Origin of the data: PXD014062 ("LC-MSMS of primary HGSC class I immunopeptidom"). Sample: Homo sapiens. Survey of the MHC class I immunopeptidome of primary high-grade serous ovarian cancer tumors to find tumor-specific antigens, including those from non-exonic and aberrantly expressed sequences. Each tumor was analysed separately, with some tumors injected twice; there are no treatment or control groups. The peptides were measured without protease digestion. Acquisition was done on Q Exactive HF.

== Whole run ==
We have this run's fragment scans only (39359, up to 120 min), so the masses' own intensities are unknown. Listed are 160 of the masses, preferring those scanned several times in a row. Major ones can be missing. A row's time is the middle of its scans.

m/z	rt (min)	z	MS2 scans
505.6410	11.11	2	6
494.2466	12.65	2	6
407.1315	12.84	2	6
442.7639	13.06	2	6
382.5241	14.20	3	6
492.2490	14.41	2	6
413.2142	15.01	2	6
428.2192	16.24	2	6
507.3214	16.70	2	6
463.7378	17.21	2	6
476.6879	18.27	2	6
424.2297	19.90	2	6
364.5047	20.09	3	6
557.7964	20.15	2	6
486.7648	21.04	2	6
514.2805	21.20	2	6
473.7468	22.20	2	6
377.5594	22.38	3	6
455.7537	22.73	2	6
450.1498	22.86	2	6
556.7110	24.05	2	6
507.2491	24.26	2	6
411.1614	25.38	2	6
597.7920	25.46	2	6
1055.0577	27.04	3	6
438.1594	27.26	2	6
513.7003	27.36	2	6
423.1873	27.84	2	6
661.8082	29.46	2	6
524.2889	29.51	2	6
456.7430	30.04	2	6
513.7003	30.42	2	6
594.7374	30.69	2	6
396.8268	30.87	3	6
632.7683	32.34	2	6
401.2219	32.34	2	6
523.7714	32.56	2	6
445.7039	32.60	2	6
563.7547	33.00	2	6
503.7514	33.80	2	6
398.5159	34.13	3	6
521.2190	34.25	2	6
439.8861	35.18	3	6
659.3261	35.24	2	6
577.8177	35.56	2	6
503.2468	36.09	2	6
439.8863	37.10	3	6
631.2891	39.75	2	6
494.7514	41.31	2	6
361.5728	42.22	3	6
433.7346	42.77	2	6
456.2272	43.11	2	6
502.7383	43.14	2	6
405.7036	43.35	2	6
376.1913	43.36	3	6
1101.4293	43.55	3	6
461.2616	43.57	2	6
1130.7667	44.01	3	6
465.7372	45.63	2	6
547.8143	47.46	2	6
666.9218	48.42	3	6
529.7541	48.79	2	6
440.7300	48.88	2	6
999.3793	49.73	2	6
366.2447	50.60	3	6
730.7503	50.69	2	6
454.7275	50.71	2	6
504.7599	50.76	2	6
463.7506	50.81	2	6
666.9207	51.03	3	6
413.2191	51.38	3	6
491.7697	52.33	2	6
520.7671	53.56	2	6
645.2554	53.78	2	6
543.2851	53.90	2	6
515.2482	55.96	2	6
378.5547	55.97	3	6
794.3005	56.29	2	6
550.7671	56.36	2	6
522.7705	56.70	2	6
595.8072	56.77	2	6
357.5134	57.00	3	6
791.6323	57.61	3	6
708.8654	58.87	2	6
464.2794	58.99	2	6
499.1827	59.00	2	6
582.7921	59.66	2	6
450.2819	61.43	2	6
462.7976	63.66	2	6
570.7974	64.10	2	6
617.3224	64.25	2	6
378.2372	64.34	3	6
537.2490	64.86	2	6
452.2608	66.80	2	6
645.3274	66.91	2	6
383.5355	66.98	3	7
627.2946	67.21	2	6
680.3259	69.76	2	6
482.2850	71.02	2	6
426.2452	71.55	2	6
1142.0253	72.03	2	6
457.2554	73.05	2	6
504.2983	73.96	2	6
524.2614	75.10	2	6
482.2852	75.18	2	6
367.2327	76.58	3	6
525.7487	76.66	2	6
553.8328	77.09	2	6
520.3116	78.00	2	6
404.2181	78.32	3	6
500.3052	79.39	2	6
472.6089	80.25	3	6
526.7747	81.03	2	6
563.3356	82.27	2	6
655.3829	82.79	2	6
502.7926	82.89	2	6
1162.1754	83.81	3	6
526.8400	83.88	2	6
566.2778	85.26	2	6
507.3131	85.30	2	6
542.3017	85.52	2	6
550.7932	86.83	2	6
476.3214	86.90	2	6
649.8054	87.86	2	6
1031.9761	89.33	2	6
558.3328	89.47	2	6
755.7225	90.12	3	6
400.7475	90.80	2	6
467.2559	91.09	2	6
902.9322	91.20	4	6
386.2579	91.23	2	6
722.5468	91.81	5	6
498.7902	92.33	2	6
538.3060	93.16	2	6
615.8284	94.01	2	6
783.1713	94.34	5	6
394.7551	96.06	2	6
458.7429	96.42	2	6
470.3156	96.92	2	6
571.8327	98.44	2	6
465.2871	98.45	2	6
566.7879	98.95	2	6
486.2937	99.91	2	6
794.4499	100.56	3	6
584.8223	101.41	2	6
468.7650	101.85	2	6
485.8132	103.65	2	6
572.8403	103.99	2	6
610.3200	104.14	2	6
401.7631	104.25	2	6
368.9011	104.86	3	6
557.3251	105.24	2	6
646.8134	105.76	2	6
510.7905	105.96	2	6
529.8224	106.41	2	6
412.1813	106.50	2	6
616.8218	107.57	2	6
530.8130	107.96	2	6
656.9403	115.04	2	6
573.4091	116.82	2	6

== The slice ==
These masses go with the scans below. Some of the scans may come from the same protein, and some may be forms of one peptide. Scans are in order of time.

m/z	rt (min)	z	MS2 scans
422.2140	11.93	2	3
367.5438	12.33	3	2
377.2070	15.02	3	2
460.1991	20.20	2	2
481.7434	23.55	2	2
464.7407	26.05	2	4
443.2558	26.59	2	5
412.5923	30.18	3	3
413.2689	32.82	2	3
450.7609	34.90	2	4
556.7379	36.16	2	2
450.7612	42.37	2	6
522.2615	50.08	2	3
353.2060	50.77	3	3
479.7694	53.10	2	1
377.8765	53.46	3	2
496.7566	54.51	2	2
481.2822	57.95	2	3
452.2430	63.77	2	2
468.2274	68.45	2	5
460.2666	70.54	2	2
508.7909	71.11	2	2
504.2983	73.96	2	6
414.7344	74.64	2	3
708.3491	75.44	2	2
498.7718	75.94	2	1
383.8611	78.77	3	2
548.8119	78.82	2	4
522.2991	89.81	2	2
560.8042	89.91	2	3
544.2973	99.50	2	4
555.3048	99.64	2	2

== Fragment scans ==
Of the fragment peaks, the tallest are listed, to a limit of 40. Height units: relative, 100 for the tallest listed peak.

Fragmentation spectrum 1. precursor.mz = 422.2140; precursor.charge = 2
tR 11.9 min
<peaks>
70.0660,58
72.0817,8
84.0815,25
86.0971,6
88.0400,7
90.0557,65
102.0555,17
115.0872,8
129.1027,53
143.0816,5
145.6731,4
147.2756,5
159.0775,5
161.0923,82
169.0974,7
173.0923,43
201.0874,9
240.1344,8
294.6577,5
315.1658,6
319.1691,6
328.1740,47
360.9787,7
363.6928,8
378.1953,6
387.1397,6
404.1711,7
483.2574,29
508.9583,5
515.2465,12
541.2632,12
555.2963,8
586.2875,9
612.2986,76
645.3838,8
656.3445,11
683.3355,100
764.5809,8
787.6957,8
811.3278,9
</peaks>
Fragment matches:
ion	m/z
imm P	70.0660
imm K-NH3	84.0815
y(1)	90.0557
a(1)	102.0555
y(2)-H2O	143.0816
y(2)	161.0923
PA internal	169.0974
b(2)-H2O	240.1344
b(3)	315.1658
b(5)	541.2632
y(7)	586.2875
b(6)	612.2986
b(7)	683.3355
Top hit: EKGEPAAAA [0.85]; anything else [0.15]

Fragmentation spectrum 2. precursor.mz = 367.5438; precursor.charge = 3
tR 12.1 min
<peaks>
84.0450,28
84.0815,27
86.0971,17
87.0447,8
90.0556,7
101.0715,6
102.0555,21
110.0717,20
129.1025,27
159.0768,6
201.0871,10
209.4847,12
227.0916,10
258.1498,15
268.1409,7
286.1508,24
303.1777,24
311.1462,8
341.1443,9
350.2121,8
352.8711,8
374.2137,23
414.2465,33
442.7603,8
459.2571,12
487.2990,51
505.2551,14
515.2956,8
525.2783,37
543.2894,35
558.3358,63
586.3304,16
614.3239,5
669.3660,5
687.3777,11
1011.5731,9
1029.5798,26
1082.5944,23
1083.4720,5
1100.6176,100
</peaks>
Fragment matches:
ion	m/z
imm E-H2O	84.0450
imm K-NH3	84.0815
imm L/I	86.0971
y(1)	90.0556
imm Q	101.0715
imm E	102.0555
y(2)-NH3	201.0871
b(2)-H2O	268.1409
b(2)	286.1508
y(3)	374.2137
b(3)	414.2465
y(4)	487.2990
a(4)	515.2956
b(4)-H2O	525.2783
b(4)	543.2894
y(5)	558.3358
a(5)	586.3304
b(5)	614.3239
y(6)-H2O	669.3660
y(6)	687.3777
b(8)	1011.5731
prec	1100.6176
Top hit: REKEALRQA [0.99]
Protein: Afadin (AFDN, P55196)

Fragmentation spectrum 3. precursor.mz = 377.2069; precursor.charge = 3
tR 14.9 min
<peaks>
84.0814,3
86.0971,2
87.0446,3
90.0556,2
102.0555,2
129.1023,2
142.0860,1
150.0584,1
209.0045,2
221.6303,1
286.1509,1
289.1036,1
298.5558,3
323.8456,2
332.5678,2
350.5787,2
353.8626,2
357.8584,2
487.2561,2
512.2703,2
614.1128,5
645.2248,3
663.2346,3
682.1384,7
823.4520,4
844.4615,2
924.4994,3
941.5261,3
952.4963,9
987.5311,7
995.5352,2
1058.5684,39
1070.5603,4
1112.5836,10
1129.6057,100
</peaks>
Fragment matches:
ion	m/z
imm L/I	86.0971
y(1)	90.0556
imm E	102.0555
b(3)^2	221.6303
b(2)	286.1509
y(8)^2	487.2561
b(8)-NH3^2	512.2703
b(6)-NH3	823.4520
y(7)	844.4615
b(7)-NH3	952.4963
prec	1129.6057
Top hit: RERELREAA [0.90]
Protein: Drebrin-like protein (DBNL, Q9UJU6)

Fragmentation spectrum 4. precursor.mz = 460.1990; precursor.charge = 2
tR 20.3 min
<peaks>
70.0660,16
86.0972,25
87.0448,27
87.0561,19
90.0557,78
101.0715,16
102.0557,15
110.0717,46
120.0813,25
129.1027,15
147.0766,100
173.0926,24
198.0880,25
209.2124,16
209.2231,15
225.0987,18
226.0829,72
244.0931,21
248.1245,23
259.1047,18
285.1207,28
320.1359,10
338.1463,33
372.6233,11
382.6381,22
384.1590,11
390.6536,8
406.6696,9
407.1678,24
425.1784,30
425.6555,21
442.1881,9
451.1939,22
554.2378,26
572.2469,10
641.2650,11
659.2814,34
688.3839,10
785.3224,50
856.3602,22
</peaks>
Fragment matches:
ion	m/z
imm N	87.0561
y(1)	90.0557
imm E	102.0557
imm H	110.0717
imm F	120.0813
y(2)	147.0766
a(2)	173.0926
HS internal	225.0987
y(3)-NH3	244.0931
SNG internal	259.1047
b(3)-H2O	320.1359
b(3)	338.1463
b(8)-H2O^2	406.6696
b(4)-H2O	407.1678
b(4)	425.1784
prec-H2O^2	451.1939
b(5)-H2O	554.2378
b(5)	572.2469
b(6)-H2O	641.2650
b(6)	659.2814
Top hit: AEHSFSNGA [0.99]
Protein: Chromodomain-helicase-DNA-binding protein 6 (CHD6, Q8TD26)

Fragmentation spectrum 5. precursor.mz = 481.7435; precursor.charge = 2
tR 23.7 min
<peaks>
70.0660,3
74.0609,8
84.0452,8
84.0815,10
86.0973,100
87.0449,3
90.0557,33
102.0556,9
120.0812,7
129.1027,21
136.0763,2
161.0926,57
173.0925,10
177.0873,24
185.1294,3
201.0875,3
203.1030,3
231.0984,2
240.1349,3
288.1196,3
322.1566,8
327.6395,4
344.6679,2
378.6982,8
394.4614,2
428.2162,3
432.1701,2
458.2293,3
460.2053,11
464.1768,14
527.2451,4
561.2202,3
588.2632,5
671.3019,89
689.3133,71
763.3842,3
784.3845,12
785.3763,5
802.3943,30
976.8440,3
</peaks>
Fragment matches:
ion	m/z
imm T	74.0609
imm E-H2O	84.0452
imm K-NH3	84.0815
imm L/I	86.0973
y(1)	90.0557
imm E	102.0556
y(2)	161.0926
LA internal	185.1294
b(2)-H2O	240.1349
b(8)-H2O^2	428.2162
DQTL internal	458.2293
b(4)	460.2053
b(5)	588.2632
b(6)-H2O	671.3019
b(6)	689.3133
b(7)-H2O	784.3845
b(7)-NH3	785.3763
b(7)	802.3943
Top hit: KESDQTLAA [0.99]
Protein: Protein SON (SON, P18583)

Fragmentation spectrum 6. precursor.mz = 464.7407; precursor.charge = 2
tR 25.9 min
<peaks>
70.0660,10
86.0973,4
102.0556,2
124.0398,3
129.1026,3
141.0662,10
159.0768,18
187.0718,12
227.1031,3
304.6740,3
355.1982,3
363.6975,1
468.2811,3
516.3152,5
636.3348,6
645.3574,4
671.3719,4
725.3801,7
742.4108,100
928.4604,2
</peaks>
Fragment matches:
ion	m/z
imm P	70.0660
imm L/I	86.0973
imm E	102.0556
a(2)	159.0768
b(2)	187.0718
EP internal	227.1031
PEK internal	355.1982
PEKL internal	468.2811
y(5)	516.3152
b(6)-H2O	636.3348
y(6)	645.3574
y(7)-NH3	725.3801
y(7)	742.4108
Top hit: GEPEKLGQA [0.90]
Protein: Vigilin (HDLBP, Q00341)

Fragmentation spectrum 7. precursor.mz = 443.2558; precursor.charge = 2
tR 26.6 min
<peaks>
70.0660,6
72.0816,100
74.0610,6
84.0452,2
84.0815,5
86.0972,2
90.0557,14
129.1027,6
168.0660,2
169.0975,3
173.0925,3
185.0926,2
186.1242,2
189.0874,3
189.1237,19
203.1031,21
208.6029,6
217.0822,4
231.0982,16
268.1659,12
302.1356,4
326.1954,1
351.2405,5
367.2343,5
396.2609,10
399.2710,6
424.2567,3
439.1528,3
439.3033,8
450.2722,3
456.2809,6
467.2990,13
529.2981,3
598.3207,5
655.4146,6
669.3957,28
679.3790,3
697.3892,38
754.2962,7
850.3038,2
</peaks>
Fragment matches:
ion	m/z
imm P	70.0660
imm V	72.0816
a(1)	74.0610
imm E-H2O	84.0452
imm K-NH3	84.0815
y(1)	90.0557
PA internal	169.0975
y(2)	189.1237
a(2)	203.1031
b(2)	231.0982
PAV internal	268.1659
b(3)	302.1356
PAVV internal	367.2343
KPAV internal	396.2609
y(5)	456.2809
b(6)	598.3207
y(7)	655.4146
a(7)	669.3957
b(7)-H2O	679.3790
b(7)	697.3892
Top hit: TEAKPAVVA [0.99]
Protein: Interleukin enhancer-binding factor 3 (ILF3, Q12906)

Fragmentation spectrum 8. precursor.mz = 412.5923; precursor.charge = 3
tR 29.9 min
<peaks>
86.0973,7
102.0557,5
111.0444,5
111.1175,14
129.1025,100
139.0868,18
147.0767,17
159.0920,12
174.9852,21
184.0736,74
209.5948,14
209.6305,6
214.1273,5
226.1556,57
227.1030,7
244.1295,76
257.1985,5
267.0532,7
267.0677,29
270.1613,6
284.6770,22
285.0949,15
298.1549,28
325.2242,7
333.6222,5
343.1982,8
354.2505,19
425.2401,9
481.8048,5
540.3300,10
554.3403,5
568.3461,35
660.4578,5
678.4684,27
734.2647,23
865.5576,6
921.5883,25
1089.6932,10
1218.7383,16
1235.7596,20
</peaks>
Fragment matches:
ion	m/z
y(1)	147.0767
imm W	159.0920
y(2)-NH3	227.1030
y(2)	244.1295
y(5)^2	284.6770
b(2)-NH3	298.1549
PKV internal	325.2242
y(3)	343.1982
PKK internal	354.2505
b(4)	540.3300
y(9)^2	554.3403
y(5)	568.3461
PKKPKV internal	678.4684
y(8)	921.5883
b(9)	1089.6932
prec	1235.7596
Top hit: KWPKKPKVPQ [0.99]
Protein: Ribosomal L1 domain-containing protein 1 (RSL1D1, O76021)

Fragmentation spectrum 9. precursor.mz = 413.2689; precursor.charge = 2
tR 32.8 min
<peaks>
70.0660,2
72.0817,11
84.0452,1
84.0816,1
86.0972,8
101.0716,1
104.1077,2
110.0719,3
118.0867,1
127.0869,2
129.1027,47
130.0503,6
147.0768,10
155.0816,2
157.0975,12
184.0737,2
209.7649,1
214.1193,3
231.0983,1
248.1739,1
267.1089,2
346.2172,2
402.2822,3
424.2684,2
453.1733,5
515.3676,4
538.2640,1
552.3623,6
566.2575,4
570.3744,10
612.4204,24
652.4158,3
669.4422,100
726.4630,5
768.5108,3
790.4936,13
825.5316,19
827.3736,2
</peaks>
Fragment matches:
ion	m/z
imm P	70.0660
imm V	72.0817
imm K-NH3	84.0816
imm L/I	86.0972
y(1)	118.0867
GP-CO internal	127.0869
a(2)	129.1027
GP internal	155.0816
b(2)	157.0975
b(3)	214.1193
b(7)-NH3^2	346.2172
y(3)	402.2822
GPIR internal	424.2684
y(4)	515.3676
y(5)	612.4204
y(6)-NH3	652.4158
y(6)	669.4422
y(7)	768.5108
prec	825.5316
Top hit: GVGPIRKV [0.99]
Protein: Golgi-associated PDZ and coiled-coil motif-containing protein (GOPC, Q9HD26)

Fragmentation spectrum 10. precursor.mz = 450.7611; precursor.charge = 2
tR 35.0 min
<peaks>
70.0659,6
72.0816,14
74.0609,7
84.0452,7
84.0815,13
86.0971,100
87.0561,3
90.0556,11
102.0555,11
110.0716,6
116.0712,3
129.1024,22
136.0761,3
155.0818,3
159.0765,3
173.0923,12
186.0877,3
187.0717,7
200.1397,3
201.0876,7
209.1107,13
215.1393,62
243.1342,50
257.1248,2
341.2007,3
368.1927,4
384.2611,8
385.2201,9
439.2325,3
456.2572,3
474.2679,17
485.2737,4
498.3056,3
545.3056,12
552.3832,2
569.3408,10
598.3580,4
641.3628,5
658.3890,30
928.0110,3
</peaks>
Fragment matches:
ion	m/z
imm E-H2O	84.0452
imm K-NH3	84.0815
imm L/I	86.0971
imm N	87.0561
y(1)	90.0556
imm E	102.0555
AN internal	186.0877
AK internal	200.1397
a(2)	215.1393
b(2)	243.1342
y(3)-H2O	257.1248
IAKA internal	384.2611
AKAN internal	385.2201
y(5)	474.2679
y(6)	545.3056
y(7)-NH3	641.3628
y(7)	658.3890
Top hit: LEIAKANAA [0.98]
Protein: Protein SON (SON, P18583)

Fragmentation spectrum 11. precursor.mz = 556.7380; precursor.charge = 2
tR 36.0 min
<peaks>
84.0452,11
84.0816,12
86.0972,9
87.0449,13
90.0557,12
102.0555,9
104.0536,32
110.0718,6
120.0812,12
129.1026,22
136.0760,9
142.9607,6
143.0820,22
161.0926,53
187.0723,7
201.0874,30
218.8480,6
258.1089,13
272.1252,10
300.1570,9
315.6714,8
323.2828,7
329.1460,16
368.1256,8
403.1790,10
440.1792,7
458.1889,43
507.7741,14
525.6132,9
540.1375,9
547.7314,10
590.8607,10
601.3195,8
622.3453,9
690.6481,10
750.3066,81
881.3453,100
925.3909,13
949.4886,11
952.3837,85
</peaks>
Fragment matches:
ion	m/z
imm E-H2O	84.0452
y(1)	90.0557
imm E	102.0555
imm M	104.0536
imm Y	136.0760
y(2)-H2O	143.0820
y(2)	161.0926
b(2)	201.0874
prec-H2O^2	547.7314
b(6)	750.3066
b(7)	881.3453
b(8)	952.3837
Top hit: AERYDDMAAA [0.99]
Protein: 14-3-3 protein beta/alpha (YWHAB, P31946) (or a close relative)

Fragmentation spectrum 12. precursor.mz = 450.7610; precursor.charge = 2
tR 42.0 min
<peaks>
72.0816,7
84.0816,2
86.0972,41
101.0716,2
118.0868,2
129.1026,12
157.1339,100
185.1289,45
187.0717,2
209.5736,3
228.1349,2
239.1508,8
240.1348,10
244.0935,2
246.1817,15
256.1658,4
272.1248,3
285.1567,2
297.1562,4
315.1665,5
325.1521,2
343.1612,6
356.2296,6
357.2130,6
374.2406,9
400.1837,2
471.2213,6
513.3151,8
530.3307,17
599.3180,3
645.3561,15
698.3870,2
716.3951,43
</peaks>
Fragment matches:
ion	m/z
imm V	72.0816
imm K-NH3	84.0816
imm L/I	86.0972
imm Q	101.0716
y(1)	118.0868
a(2)	157.1339
b(2)	185.1289
AD internal	187.0717
VQ internal	228.1349
ADG internal	244.0935
y(2)	246.1817
b(3)	256.1658
DGV internal	272.1248
GVQ internal	285.1567
ADGV internal	343.1612
y(3)-H2O	356.2296
y(3)-NH3	357.2130
y(3)	374.2406
DGVQ internal	400.1837
y(5)	530.3307
y(6)	645.3561
y(7)-H2O	698.3870
y(7)	716.3951
Top hit: ALADGVQKV [0.99]
Protein: Apolipoprotein L1 (APOL1, O14791)

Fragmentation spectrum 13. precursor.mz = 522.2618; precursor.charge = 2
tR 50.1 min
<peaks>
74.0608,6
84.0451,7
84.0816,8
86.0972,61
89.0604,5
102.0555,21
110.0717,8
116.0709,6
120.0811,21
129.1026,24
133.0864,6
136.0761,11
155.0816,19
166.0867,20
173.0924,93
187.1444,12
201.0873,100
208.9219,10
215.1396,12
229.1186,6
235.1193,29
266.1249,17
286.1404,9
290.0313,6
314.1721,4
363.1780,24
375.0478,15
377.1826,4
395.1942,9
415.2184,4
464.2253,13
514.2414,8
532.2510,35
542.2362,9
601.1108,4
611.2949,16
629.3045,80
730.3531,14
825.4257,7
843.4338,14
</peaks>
Fragment matches:
ion	m/z
imm T	74.0608
imm E-H2O	84.0451
imm L/I	86.0972
imm E	102.0555
imm H	110.0717
imm F	120.0811
y(1)	166.0867
a(2)	173.0924
LT-CO internal	187.1444
b(2)	201.0873
LT internal	215.1396
PH internal	235.1193
HQ internal	266.1249
b(3)	314.1721
PHQ internal	363.1780
y(3)-H2O	377.1826
y(3)	395.1942
b(4)	415.2184
TPHQ internal	464.2253
y(4)-H2O	514.2414
y(4)	532.2510
y(5)-H2O	611.2949
y(5)	629.3045
y(6)	730.3531
y(7)-H2O	825.4257
y(7)	843.4338
Top hit: AELTPHQTF [0.99]
Protein: Dolichyl-diphosphooligosaccharide--protein glycosyltransferase subunit 2 (RPN2, P04844)

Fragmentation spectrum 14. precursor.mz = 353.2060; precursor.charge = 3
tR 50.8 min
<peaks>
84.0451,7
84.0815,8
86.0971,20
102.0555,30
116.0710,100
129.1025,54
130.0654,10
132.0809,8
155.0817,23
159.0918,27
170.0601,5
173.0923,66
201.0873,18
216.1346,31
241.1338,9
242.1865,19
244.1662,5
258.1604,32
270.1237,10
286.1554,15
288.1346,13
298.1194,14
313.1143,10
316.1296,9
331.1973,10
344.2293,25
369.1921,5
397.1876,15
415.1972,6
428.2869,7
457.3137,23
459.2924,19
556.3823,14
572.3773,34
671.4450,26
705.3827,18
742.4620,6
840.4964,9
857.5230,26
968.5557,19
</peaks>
Fragment matches:
ion	m/z
imm E-H2O	84.0451
imm K-NH3	84.0815
imm L/I	86.0971
imm E	102.0555
y(1)	116.0710
imm W	159.0918
a(2)	173.0923
b(2)	201.0873
KS internal	216.1346
IK internal	242.1865
y(2)	244.1662
WV-CO internal	258.1604
WV internal	286.1554
EW-CO internal	288.1346
EW-H2O internal	298.1194
EW internal	316.1296
y(3)	331.1973
KSK internal	344.2293
EWV-H2O internal	397.1876
EWV internal	415.1972
VIKS internal	428.2869
IKSK internal	457.3137
y(4)	459.2924
y(5)	572.3773
y(6)	671.4450
y(7)-NH3	840.4964
y(7)	857.5230
y(8)-H2O	968.5557
Top hit: AEWVIKSKP [0.99]
Protein: Rho GTPase-activating protein 18 (ARHGAP18, Q8N392)

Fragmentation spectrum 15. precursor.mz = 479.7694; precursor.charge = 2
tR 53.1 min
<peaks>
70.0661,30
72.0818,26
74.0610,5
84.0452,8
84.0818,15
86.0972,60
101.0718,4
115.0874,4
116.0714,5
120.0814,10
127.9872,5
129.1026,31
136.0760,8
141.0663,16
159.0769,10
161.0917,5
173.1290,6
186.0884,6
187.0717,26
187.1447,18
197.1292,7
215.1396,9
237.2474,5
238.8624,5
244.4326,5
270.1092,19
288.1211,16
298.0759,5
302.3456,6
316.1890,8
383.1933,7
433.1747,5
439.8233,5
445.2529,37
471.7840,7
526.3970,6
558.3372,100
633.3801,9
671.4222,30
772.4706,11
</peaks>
Fragment matches:
ion	m/z
imm T	74.0610
imm E-H2O	84.0452
imm L/I	86.0972
imm Q	101.0718
a(2)	159.0769
y(2)	161.0917
b(2)	187.0717
TL-CO internal	187.1447
TL-H2O internal	197.1292
TL internal	215.1396
b(3)-H2O	270.1092
b(3)	288.1211
b(4)-H2O	383.1933
y(4)	445.2529
y(5)	558.3372
y(6)	671.4222
y(7)	772.4706
Top hit: GETLLQRAA [0.99]
Protein: BCL-6 corepressor (BCOR, Q6W2J9) (or a close relative)

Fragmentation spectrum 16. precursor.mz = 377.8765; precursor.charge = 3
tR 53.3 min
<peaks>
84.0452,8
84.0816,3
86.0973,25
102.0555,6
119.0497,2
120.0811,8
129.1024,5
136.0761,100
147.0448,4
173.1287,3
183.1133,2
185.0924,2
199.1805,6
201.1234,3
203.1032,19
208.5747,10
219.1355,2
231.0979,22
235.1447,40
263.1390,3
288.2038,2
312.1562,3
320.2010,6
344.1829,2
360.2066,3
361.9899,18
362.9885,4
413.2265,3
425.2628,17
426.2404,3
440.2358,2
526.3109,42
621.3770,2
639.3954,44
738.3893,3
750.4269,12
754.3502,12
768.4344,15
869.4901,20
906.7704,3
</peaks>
Fragment matches:
ion	m/z
imm E-H2O	84.0452
imm L/I	86.0973
imm E	102.0555
imm Y	136.0761
VT-CO internal	173.1287
VT-H2O internal	183.1133
VT internal	201.1234
TE-CO internal	203.1032
TE internal	231.0979
a(2)	235.1447
b(2)	263.1390
y(2)	288.2038
y(5)^2	320.2010
TEL internal	344.1829
y(3)	425.2628
y(7)-H2O^2	426.2404
y(4)	526.3109
y(5)	639.3954
y(6)-H2O	750.4269
y(6)	768.4344
y(7)	869.4901
Top hit: YVTELTHRI [0.99]
Protein: Guanylate-binding protein 1 (GBP1, P32455) (or a close relative)

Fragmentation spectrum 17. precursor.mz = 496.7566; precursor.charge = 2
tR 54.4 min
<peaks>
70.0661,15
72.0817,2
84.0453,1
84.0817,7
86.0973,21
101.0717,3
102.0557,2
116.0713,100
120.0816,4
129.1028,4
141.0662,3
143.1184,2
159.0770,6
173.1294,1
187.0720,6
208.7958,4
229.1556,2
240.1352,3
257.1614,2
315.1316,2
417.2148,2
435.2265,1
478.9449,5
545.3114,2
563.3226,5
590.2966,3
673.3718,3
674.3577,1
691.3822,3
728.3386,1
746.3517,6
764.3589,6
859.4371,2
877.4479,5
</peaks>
Fragment matches:
ion	m/z
imm P	70.0661
imm E-H2O	84.0453
imm K-NH3	84.0817
imm L/I	86.0973
imm Q	101.0717
imm E	102.0557
y(1)	116.0713
imm F	120.0816
a(2)	159.0770
b(2)	187.0720
y(2)	229.1556
QK internal	257.1614
b(3)	315.1316
FSSL internal	435.2265
b(5)	590.2966
b(7)-H2O	746.3517
b(7)	764.3589
b(8)-H2O	859.4371
b(8)	877.4479
Top hit: GEQKFSSLP [0.99]
Protein: Nicotinamide N-methyltransferase (NNMT, P40261)

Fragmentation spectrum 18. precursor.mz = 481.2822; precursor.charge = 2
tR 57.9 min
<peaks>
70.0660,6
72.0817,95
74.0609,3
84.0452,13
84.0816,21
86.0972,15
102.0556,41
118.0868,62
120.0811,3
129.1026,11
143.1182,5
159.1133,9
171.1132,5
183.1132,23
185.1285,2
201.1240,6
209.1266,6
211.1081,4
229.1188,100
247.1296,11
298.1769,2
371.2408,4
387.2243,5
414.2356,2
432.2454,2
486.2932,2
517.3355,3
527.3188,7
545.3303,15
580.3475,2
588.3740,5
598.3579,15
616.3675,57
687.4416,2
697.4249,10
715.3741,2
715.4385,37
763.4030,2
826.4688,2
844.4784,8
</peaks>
Fragment matches:
ion	m/z
imm V	72.0817
imm T	74.0609
imm E-H2O	84.0452
imm K-NH3	84.0816
imm L/I	86.0972
imm E	102.0556
y(1)	118.0868
AV-CO internal	143.1182
AV internal	171.1132
IA internal	185.1285
y(2)-H2O	229.1188
y(2)	247.1296
TTIA internal	387.2243
b(4)-H2O	414.2356
b(4)	432.2454
a(5)	517.3355
b(5)-H2O	527.3188
b(5)	545.3303
a(6)	588.3740
b(6)-H2O	598.3579
b(6)	616.3675
a(7)	687.4416
b(7)-H2O	697.4249
b(7)	715.4385
b(8)-H2O	826.4688
b(8)	844.4784
Top hit: KTTTIAVEV [0.90]
Protein: Vigilin (HDLBP, Q00341)

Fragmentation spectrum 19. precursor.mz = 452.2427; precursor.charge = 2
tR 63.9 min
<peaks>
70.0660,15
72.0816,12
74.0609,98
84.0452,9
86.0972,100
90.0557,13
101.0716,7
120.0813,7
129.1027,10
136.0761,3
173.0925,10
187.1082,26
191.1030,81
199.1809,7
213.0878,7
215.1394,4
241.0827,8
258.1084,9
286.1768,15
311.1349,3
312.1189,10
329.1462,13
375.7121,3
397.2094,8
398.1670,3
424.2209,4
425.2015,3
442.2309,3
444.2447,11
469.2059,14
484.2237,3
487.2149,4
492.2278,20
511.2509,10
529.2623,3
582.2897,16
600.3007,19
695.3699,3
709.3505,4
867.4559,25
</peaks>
Fragment matches:
ion	m/z
imm T	74.0609
imm E-H2O	84.0452
imm L/I	86.0972
y(1)	90.0557
a(1)	101.0716
y(2)-H2O	173.0925
y(2)	191.1030
LT internal	215.1394
b(2)-NH3	241.0827
b(2)	258.1084
y(3)-H2O	286.1768
b(3)-H2O	311.1349
b(3)-NH3	312.1189
b(3)	329.1462
b(4)-H2O	424.2209
b(4)-NH3	425.2015
b(4)	442.2309
y(5)-H2O	444.2447
b(5)-H2O	511.2509
b(5)	529.2623
b(6)-H2O	582.2897
b(6)	600.3007
b(7)-H2O	695.3699
Top hit: QEALSALTA [0.99]
Protein: Dolichyl-diphosphooligosaccharide--protein glycosyltransferase subunit 2 (RPN2, P04844)

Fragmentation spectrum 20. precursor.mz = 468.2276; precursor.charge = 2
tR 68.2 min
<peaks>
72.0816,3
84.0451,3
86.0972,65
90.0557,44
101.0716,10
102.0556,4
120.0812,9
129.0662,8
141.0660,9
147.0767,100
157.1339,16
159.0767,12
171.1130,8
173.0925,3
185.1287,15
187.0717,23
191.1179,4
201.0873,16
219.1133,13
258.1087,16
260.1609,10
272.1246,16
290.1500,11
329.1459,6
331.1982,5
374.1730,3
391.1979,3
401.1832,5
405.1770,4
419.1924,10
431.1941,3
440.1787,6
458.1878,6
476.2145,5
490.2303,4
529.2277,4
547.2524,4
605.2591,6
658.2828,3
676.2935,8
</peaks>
Fragment matches:
ion	m/z
imm E-H2O	84.0451
imm L/I	86.0972
y(1)	90.0557
imm E	102.0556
imm F	120.0812
y(2)-H2O	129.0662
y(2)	147.0767
AI-CO internal	157.1339
a(2)	159.0767
IG internal	171.1130
EA-CO internal	173.0925
AI internal	185.1287
b(2)	187.0717
AF-CO internal	191.1179
EA internal	201.0873
AF internal	219.1133
b(3)	258.1087
y(3)	260.1609
AEA internal	272.1246
AFA internal	290.1500
y(4)	331.1982
AEAF internal	419.1924
b(5)-H2O	440.1787
b(5)	458.1878
b(6)	605.2591
b(7)-H2O	658.2828
b(7)	676.2935
Top hit: GEAEAFAIGA [0.99]
Protein: Flotillin-1 (FLOT1, O75955)

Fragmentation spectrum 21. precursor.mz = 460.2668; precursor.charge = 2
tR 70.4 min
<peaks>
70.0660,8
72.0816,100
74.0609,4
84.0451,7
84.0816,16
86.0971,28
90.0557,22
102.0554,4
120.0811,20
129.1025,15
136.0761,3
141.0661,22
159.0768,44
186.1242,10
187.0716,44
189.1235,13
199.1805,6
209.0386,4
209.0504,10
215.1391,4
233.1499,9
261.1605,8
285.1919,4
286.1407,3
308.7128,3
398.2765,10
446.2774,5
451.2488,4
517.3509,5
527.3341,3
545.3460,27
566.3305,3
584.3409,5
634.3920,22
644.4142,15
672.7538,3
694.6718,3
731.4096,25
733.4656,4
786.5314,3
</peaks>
Fragment matches:
ion	m/z
imm V	72.0816
imm E-H2O	84.0451
imm K-NH3	84.0816
imm L/I	86.0971
y(1)	90.0557
imm E	102.0554
imm F	120.0811
a(2)	159.0768
GK internal	186.1242
b(2)	187.0716
y(2)	189.1235
LF internal	261.1605
VGK internal	285.1919
b(3)	286.1407
VGKL internal	398.2765
GKLF internal	446.2774
b(6)-H2O	566.3305
b(6)	584.3409
y(6)	634.3920
b(7)	731.4096
y(7)	733.4656
Top hit: GEVGKLFVA [0.99]
Protein: TBC1 domain family member 9 (TBC1D9, Q6ZT07)

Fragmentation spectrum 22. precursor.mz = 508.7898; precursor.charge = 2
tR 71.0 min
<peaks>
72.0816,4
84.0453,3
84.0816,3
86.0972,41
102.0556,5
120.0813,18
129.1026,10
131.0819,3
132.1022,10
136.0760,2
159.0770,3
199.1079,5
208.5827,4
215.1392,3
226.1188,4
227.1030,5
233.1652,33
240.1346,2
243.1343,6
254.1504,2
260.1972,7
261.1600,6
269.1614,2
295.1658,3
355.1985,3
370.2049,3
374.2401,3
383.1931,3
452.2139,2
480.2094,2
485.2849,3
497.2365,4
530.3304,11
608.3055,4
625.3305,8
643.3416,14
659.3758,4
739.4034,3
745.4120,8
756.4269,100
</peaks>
Fragment matches:
ion	m/z
imm V	72.0816
imm E-H2O	84.0453
imm K-NH3	84.0816
imm L/I	86.0972
imm E	102.0556
imm F	120.0813
y(1)	132.1022
PE-CO internal	199.1079
PE internal	227.1030
a(2)	233.1652
y(2)	260.1972
b(2)	261.1600
y(7)-NH3^2	370.2049
y(3)	374.2401
PEGV internal	383.1931
PEGVN internal	497.2365
y(5)	530.3304
b(6)-H2O	625.3305
b(6)	643.3416
y(6)	659.3758
y(7)-NH3	739.4034
y(7)	756.4269
Top hit: FLPEGVNKL [0.90]
Protein: Terminal nucleotidyltransferase 5C (TENT5C, Q5VWP2)

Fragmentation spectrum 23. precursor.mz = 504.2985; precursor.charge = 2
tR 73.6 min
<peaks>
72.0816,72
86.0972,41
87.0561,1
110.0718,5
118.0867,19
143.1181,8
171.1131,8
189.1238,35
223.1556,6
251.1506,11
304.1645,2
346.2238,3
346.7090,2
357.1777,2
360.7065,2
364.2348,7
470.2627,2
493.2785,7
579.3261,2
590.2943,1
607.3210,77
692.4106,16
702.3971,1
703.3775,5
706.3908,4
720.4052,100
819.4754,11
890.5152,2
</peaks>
Fragment matches:
ion	m/z
imm V	72.0816
imm L/I	86.0972
imm N	87.0561
imm H	110.0718
y(1)	118.0867
y(2)-H2O	171.1131
y(2)	189.1238
a(2)	223.1556
b(2)	251.1506
b(5)^2	304.1645
b(3)-H2O	346.2238
IEN internal	357.1777
b(6)^2	360.7065
b(3)	364.2348
IIEN internal	470.2627
b(4)	493.2785
a(5)	579.3261
b(5)-NH3	590.2943
b(5)	607.3210
a(6)	692.4106
b(6)-H2O	702.3971
b(6)-NH3	703.3775
b(6)	720.4052
b(7)	819.4754
b(8)	890.5152
Top hit: HIIENIVAV [0.99]
Protein: Ribosomal L1 domain-containing protein 1 (RSL1D1, O76021)

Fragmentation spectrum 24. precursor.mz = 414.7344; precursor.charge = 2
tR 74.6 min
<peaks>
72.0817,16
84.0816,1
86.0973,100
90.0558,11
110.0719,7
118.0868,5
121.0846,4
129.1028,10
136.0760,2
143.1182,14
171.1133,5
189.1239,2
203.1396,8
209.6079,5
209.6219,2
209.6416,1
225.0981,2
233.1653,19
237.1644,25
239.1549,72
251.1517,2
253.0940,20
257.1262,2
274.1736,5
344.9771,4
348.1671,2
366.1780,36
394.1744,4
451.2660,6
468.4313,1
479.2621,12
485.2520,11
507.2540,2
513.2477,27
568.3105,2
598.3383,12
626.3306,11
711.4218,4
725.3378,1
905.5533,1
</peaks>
Fragment matches: none made
Top hit: no peptide assigned

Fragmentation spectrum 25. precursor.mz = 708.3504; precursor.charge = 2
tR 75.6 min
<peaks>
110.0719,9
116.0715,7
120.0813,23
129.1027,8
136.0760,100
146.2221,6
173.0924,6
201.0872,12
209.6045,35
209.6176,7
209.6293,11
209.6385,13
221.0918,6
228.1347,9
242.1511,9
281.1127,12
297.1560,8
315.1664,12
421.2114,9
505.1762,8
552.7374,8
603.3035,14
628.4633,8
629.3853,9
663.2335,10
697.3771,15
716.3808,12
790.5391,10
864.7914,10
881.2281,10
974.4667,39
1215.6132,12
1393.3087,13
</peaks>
Fragment matches:
ion	m/z
a(2)	173.0924
b(2)	201.0872
y(4)	603.3035
y(5)	716.3808
y(7)	974.4667
y(9)	1215.6132
Top hit: AEIQEELNQRW [0.90]
Protein: Ras association domain-containing protein 10 (RASSF10, A6NK89)

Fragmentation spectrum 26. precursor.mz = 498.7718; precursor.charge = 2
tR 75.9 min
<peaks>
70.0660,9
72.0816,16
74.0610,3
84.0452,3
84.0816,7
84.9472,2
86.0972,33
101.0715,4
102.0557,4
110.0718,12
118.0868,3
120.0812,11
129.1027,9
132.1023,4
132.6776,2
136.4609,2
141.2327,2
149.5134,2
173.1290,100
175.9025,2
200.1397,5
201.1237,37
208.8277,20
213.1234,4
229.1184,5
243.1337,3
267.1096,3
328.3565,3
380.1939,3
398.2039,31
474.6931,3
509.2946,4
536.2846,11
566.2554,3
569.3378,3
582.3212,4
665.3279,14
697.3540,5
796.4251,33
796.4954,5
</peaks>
Fragment matches:
ion	m/z
imm V	72.0816
a(1)	74.0610
imm E-H2O	84.0452
imm L/I	86.0972
imm E	102.0557
imm H	110.0718
y(1)	132.1023
a(2)	173.1290
b(2)	201.1237
y(2)-H2O	243.1337
HE internal	267.1096
y(3)-H2O	380.1939
y(3)	398.2039
y(5)	582.3212
y(6)	697.3540
y(7)	796.4251
Top hit: TVVDALHEI [0.99]
Protein: Insulin-like growth factor-binding protein 7 (IGFBP7, Q16270)

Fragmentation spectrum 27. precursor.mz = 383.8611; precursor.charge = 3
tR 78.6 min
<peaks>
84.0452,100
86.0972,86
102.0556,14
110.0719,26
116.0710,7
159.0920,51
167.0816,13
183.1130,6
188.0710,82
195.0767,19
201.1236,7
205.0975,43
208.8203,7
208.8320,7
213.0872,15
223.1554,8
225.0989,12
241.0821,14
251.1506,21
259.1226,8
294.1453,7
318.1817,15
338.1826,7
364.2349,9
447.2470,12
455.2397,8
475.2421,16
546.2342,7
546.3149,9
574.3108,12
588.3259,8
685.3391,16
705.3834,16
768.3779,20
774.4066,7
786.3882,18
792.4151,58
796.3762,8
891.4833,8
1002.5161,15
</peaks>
Fragment matches:
ion	m/z
imm E-H2O	84.0452
imm L/I	86.0972
a(1)	102.0556
imm H	110.0719
imm W	159.0920
y(1)	205.0975
HL-CO internal	223.1554
SH internal	225.0989
b(2)-H2O	241.0821
HL internal	251.1506
y(2)	318.1817
SHL internal	338.1826
LHL internal	364.2349
y(3)	455.2397
SHLH internal	475.2421
y(5)	705.3834
y(6)-H2O	774.4066
y(6)	792.4151
y(7)	891.4833
y(8)-H2O	1002.5161
Top hit: EEVSHLHLW [0.99]
Protein: Macrophage-capping protein (CAPG, P40121)

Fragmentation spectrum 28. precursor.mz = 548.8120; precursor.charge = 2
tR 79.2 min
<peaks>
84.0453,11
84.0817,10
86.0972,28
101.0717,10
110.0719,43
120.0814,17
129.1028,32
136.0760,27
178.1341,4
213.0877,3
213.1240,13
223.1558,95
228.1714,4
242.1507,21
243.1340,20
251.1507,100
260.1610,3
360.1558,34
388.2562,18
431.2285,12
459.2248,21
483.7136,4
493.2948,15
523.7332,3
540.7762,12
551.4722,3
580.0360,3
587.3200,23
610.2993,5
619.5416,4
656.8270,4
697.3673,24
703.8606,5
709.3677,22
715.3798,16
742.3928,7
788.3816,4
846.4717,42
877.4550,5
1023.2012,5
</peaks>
Fragment matches:
ion	m/z
imm Q-NH3	84.0453
imm K-NH3	84.0817
imm L/I	86.0972
imm Q	101.0717
imm H	110.0719
imm F	120.0814
PD internal	213.0877
a(2)	223.1558
VK internal	228.1714
y(2)-H2O	242.1507
y(2)-NH3	243.1340
b(2)	251.1507
y(2)	260.1610
PDF internal	360.1558
y(3)	388.2562
PDFV internal	459.2248
PDFVK internal	587.3200
b(5)	610.2993
b(6)	709.3677
PDFVKQ internal	715.3798
y(7)	846.4717
Top hit: HLPDFVKQL [0.99]
Protein: Centrosome-associated protein 350 (CEP350, Q5VT06)

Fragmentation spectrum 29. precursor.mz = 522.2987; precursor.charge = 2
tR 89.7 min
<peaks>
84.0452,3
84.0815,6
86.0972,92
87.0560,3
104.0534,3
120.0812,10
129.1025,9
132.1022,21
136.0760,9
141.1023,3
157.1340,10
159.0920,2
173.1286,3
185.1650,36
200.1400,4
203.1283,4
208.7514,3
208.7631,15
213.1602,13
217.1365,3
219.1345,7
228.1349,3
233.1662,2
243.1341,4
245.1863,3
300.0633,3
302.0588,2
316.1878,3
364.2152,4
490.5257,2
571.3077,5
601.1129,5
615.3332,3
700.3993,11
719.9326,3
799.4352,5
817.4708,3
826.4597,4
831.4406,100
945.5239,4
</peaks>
Fragment matches:
ion	m/z
imm L/I	86.0972
imm M	104.0534
y(1)	132.1022
a(2)	185.1650
b(2)	213.1602
y(2)	219.1345
y(3)	316.1878
b(5)	615.3332
y(6)	700.3993
y(7)	831.4406
Top hit: VLMDRLPSL [0.99]
Protein: Nucleolar pre-ribosomal-associated protein 1 (URB1, O60287)

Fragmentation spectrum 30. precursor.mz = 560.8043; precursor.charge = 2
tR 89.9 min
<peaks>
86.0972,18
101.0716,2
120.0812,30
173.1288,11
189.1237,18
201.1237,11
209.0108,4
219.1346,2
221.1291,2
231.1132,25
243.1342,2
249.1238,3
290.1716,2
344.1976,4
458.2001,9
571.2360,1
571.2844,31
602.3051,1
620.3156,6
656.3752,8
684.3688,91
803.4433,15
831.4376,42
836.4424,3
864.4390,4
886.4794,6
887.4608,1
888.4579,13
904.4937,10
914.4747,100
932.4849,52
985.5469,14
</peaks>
Fragment matches:
ion	m/z
imm L/I	86.0972
imm F	120.0812
TV-CO internal	173.1288
y(2)	189.1237
TV internal	201.1237
FT-CO internal	221.1291
FT-H2O internal	231.1132
FT internal	249.1238
y(3)	290.1716
b(4)	458.2001
b(5)	571.2844
a(6)	656.3752
b(6)	684.3688
a(7)	803.4433
b(7)	831.4376
a(8)	904.4937
b(8)-H2O	914.4747
b(8)	932.4849
Top hit: REGDLLFTVA [0.99]
Protein: Eukaryotic translation initiation factor 3 subunit I (EIF3I, Q13347)

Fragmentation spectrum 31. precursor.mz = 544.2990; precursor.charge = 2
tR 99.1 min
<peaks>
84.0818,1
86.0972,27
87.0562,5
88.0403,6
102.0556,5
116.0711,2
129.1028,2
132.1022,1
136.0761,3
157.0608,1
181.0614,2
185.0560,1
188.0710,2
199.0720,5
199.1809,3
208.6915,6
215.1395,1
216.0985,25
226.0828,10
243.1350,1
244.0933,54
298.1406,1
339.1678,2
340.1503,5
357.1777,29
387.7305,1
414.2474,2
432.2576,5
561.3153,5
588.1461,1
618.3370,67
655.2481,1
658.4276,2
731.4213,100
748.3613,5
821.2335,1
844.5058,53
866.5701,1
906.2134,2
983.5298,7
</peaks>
Fragment matches:
ion	m/z
imm L/I	86.0972
a(1)	87.0562
imm E	102.0556
EI-CO internal	215.1395
a(2)	216.0985
b(2)-H2O	226.0828
EI internal	243.1350
b(2)	244.0933
b(3)-H2O	339.1678
b(3)-NH3	340.1503
b(3)	357.1777
y(7)-NH3^2	414.2474
y(4)	561.3153
y(5)	618.3370
y(6)	731.4213
y(7)	844.5058
Top hit: NEILGSLRW [0.99]
Protein: Midasin (MDN1, Q9NU22)

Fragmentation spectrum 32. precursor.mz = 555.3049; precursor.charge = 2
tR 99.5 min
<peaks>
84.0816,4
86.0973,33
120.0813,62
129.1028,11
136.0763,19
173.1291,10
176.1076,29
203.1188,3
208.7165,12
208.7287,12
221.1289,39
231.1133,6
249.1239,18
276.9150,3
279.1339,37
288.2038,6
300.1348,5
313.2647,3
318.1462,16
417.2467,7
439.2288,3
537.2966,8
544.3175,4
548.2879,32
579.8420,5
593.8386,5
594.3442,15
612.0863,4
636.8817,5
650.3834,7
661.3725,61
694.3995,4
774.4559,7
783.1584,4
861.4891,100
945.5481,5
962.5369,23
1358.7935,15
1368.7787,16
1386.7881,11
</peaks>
Fragment matches:
ion	m/z
imm L/I	86.0973
imm F	120.0813
a(2)	221.1289
b(2)-H2O	231.1133
b(2)	249.1239
y(2)	288.2038
b(3)-H2O	318.1462
y(3)	417.2467
b(5)-H2O	544.3175
y(4)	548.2879
y(5)	661.3725
y(6)	774.4559
y(7)	861.4891
y(8)	962.5369
Top hit: FTSLLMERL [0.99]
Protein: Tubulin alpha-1A chain (TUBA1A, Q71U36) (or a close relative)

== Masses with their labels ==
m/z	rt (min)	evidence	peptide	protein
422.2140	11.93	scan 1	EKGEPAAAA	-
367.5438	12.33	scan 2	REKEALRQA	AFDN
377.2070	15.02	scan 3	RERELREAA	DBNL
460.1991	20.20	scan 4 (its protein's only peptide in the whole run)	AEHSFSNGA	CHD6 (rests on one peptide)
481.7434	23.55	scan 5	KESDQTLAA	SON
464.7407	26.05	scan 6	GEPEKLGQA	HDLBP
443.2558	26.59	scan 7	TEAKPAVVA	ILF3
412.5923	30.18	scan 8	KWPKKPKVPQ	RSL1D1
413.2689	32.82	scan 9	GVGPIRKV	GOPC
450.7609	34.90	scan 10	LEIAKANAA	SON
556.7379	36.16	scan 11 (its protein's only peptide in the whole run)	AERYDDMAAA	YWHAB (or a close relative) (rests on one peptide)
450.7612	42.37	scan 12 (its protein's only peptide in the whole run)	ALADGVQKV	APOL1 (rests on one peptide)
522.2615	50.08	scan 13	AELTPHQTF	RPN2
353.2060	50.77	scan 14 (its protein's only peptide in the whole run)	AEWVIKSKP	ARHGAP18 (rests on one peptide)
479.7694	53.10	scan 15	GETLLQRAA	BCOR (or a close relative)
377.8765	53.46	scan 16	YVTELTHRI	GBP1 (or a close relative)
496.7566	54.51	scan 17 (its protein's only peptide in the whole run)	GEQKFSSLP	NNMT (rests on one peptide)
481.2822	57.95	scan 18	KTTTIAVEV	HDLBP
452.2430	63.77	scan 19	QEALSALTA	RPN2
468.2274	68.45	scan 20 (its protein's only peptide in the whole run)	GEAEAFAIGA	FLOT1 (rests on one peptide)
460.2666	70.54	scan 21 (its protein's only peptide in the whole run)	GEVGKLFVA	TBC1D9 (rests on one peptide)
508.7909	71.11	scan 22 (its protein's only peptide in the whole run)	FLPEGVNKL	TENT5C (rests on one peptide)
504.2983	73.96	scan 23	HIIENIVAV	RSL1D1
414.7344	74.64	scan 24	unknown	-
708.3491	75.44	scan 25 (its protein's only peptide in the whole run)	AEIQEELNQRW	RASSF10 (rests on one peptide)
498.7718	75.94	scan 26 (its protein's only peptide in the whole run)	TVVDALHEI	IGFBP7 (rests on one peptide)
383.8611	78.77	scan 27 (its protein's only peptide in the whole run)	EEVSHLHLW	CAPG (rests on one peptide)
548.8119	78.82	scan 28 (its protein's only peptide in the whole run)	HLPDFVKQL	CEP350 (rests on one peptide)
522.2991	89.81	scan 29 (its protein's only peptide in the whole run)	VLMDRLPSL	URB1 (rests on one peptide)
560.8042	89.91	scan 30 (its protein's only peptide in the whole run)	REGDLLFTVA	EIF3I (rests on one peptide)
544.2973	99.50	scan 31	NEILGSLRW	MDN1
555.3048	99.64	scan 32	FTSLLMERL	TUBA1A (or a close relative)

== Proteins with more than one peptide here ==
- Scans 5 and 10: 2 peptides of Protein SON (SON, P18583). These scans cover residues 1686-1694 and 2059-2067 of its 2426 residues.
- Scans 6 and 18: 2 peptides of Vigilin (HDLBP, Q00341). These scans cover residues 294-302 and 345-353 of its 1268 residues.
- Scans 8 and 23: 2 peptides of Ribosomal L1 domain-containing protein 1 (RSL1D1, O76021). These scans cover residues 225-233 and 479-488 of its 490 residues.
- Scans 13 and 19: 2 peptides of Dolichyl-diphosphooligosaccharide--protein glycosyltransferase subunit 2 (RPN2, P04844). These scans cover residues 142-150 and 427-435 of its 631 residues.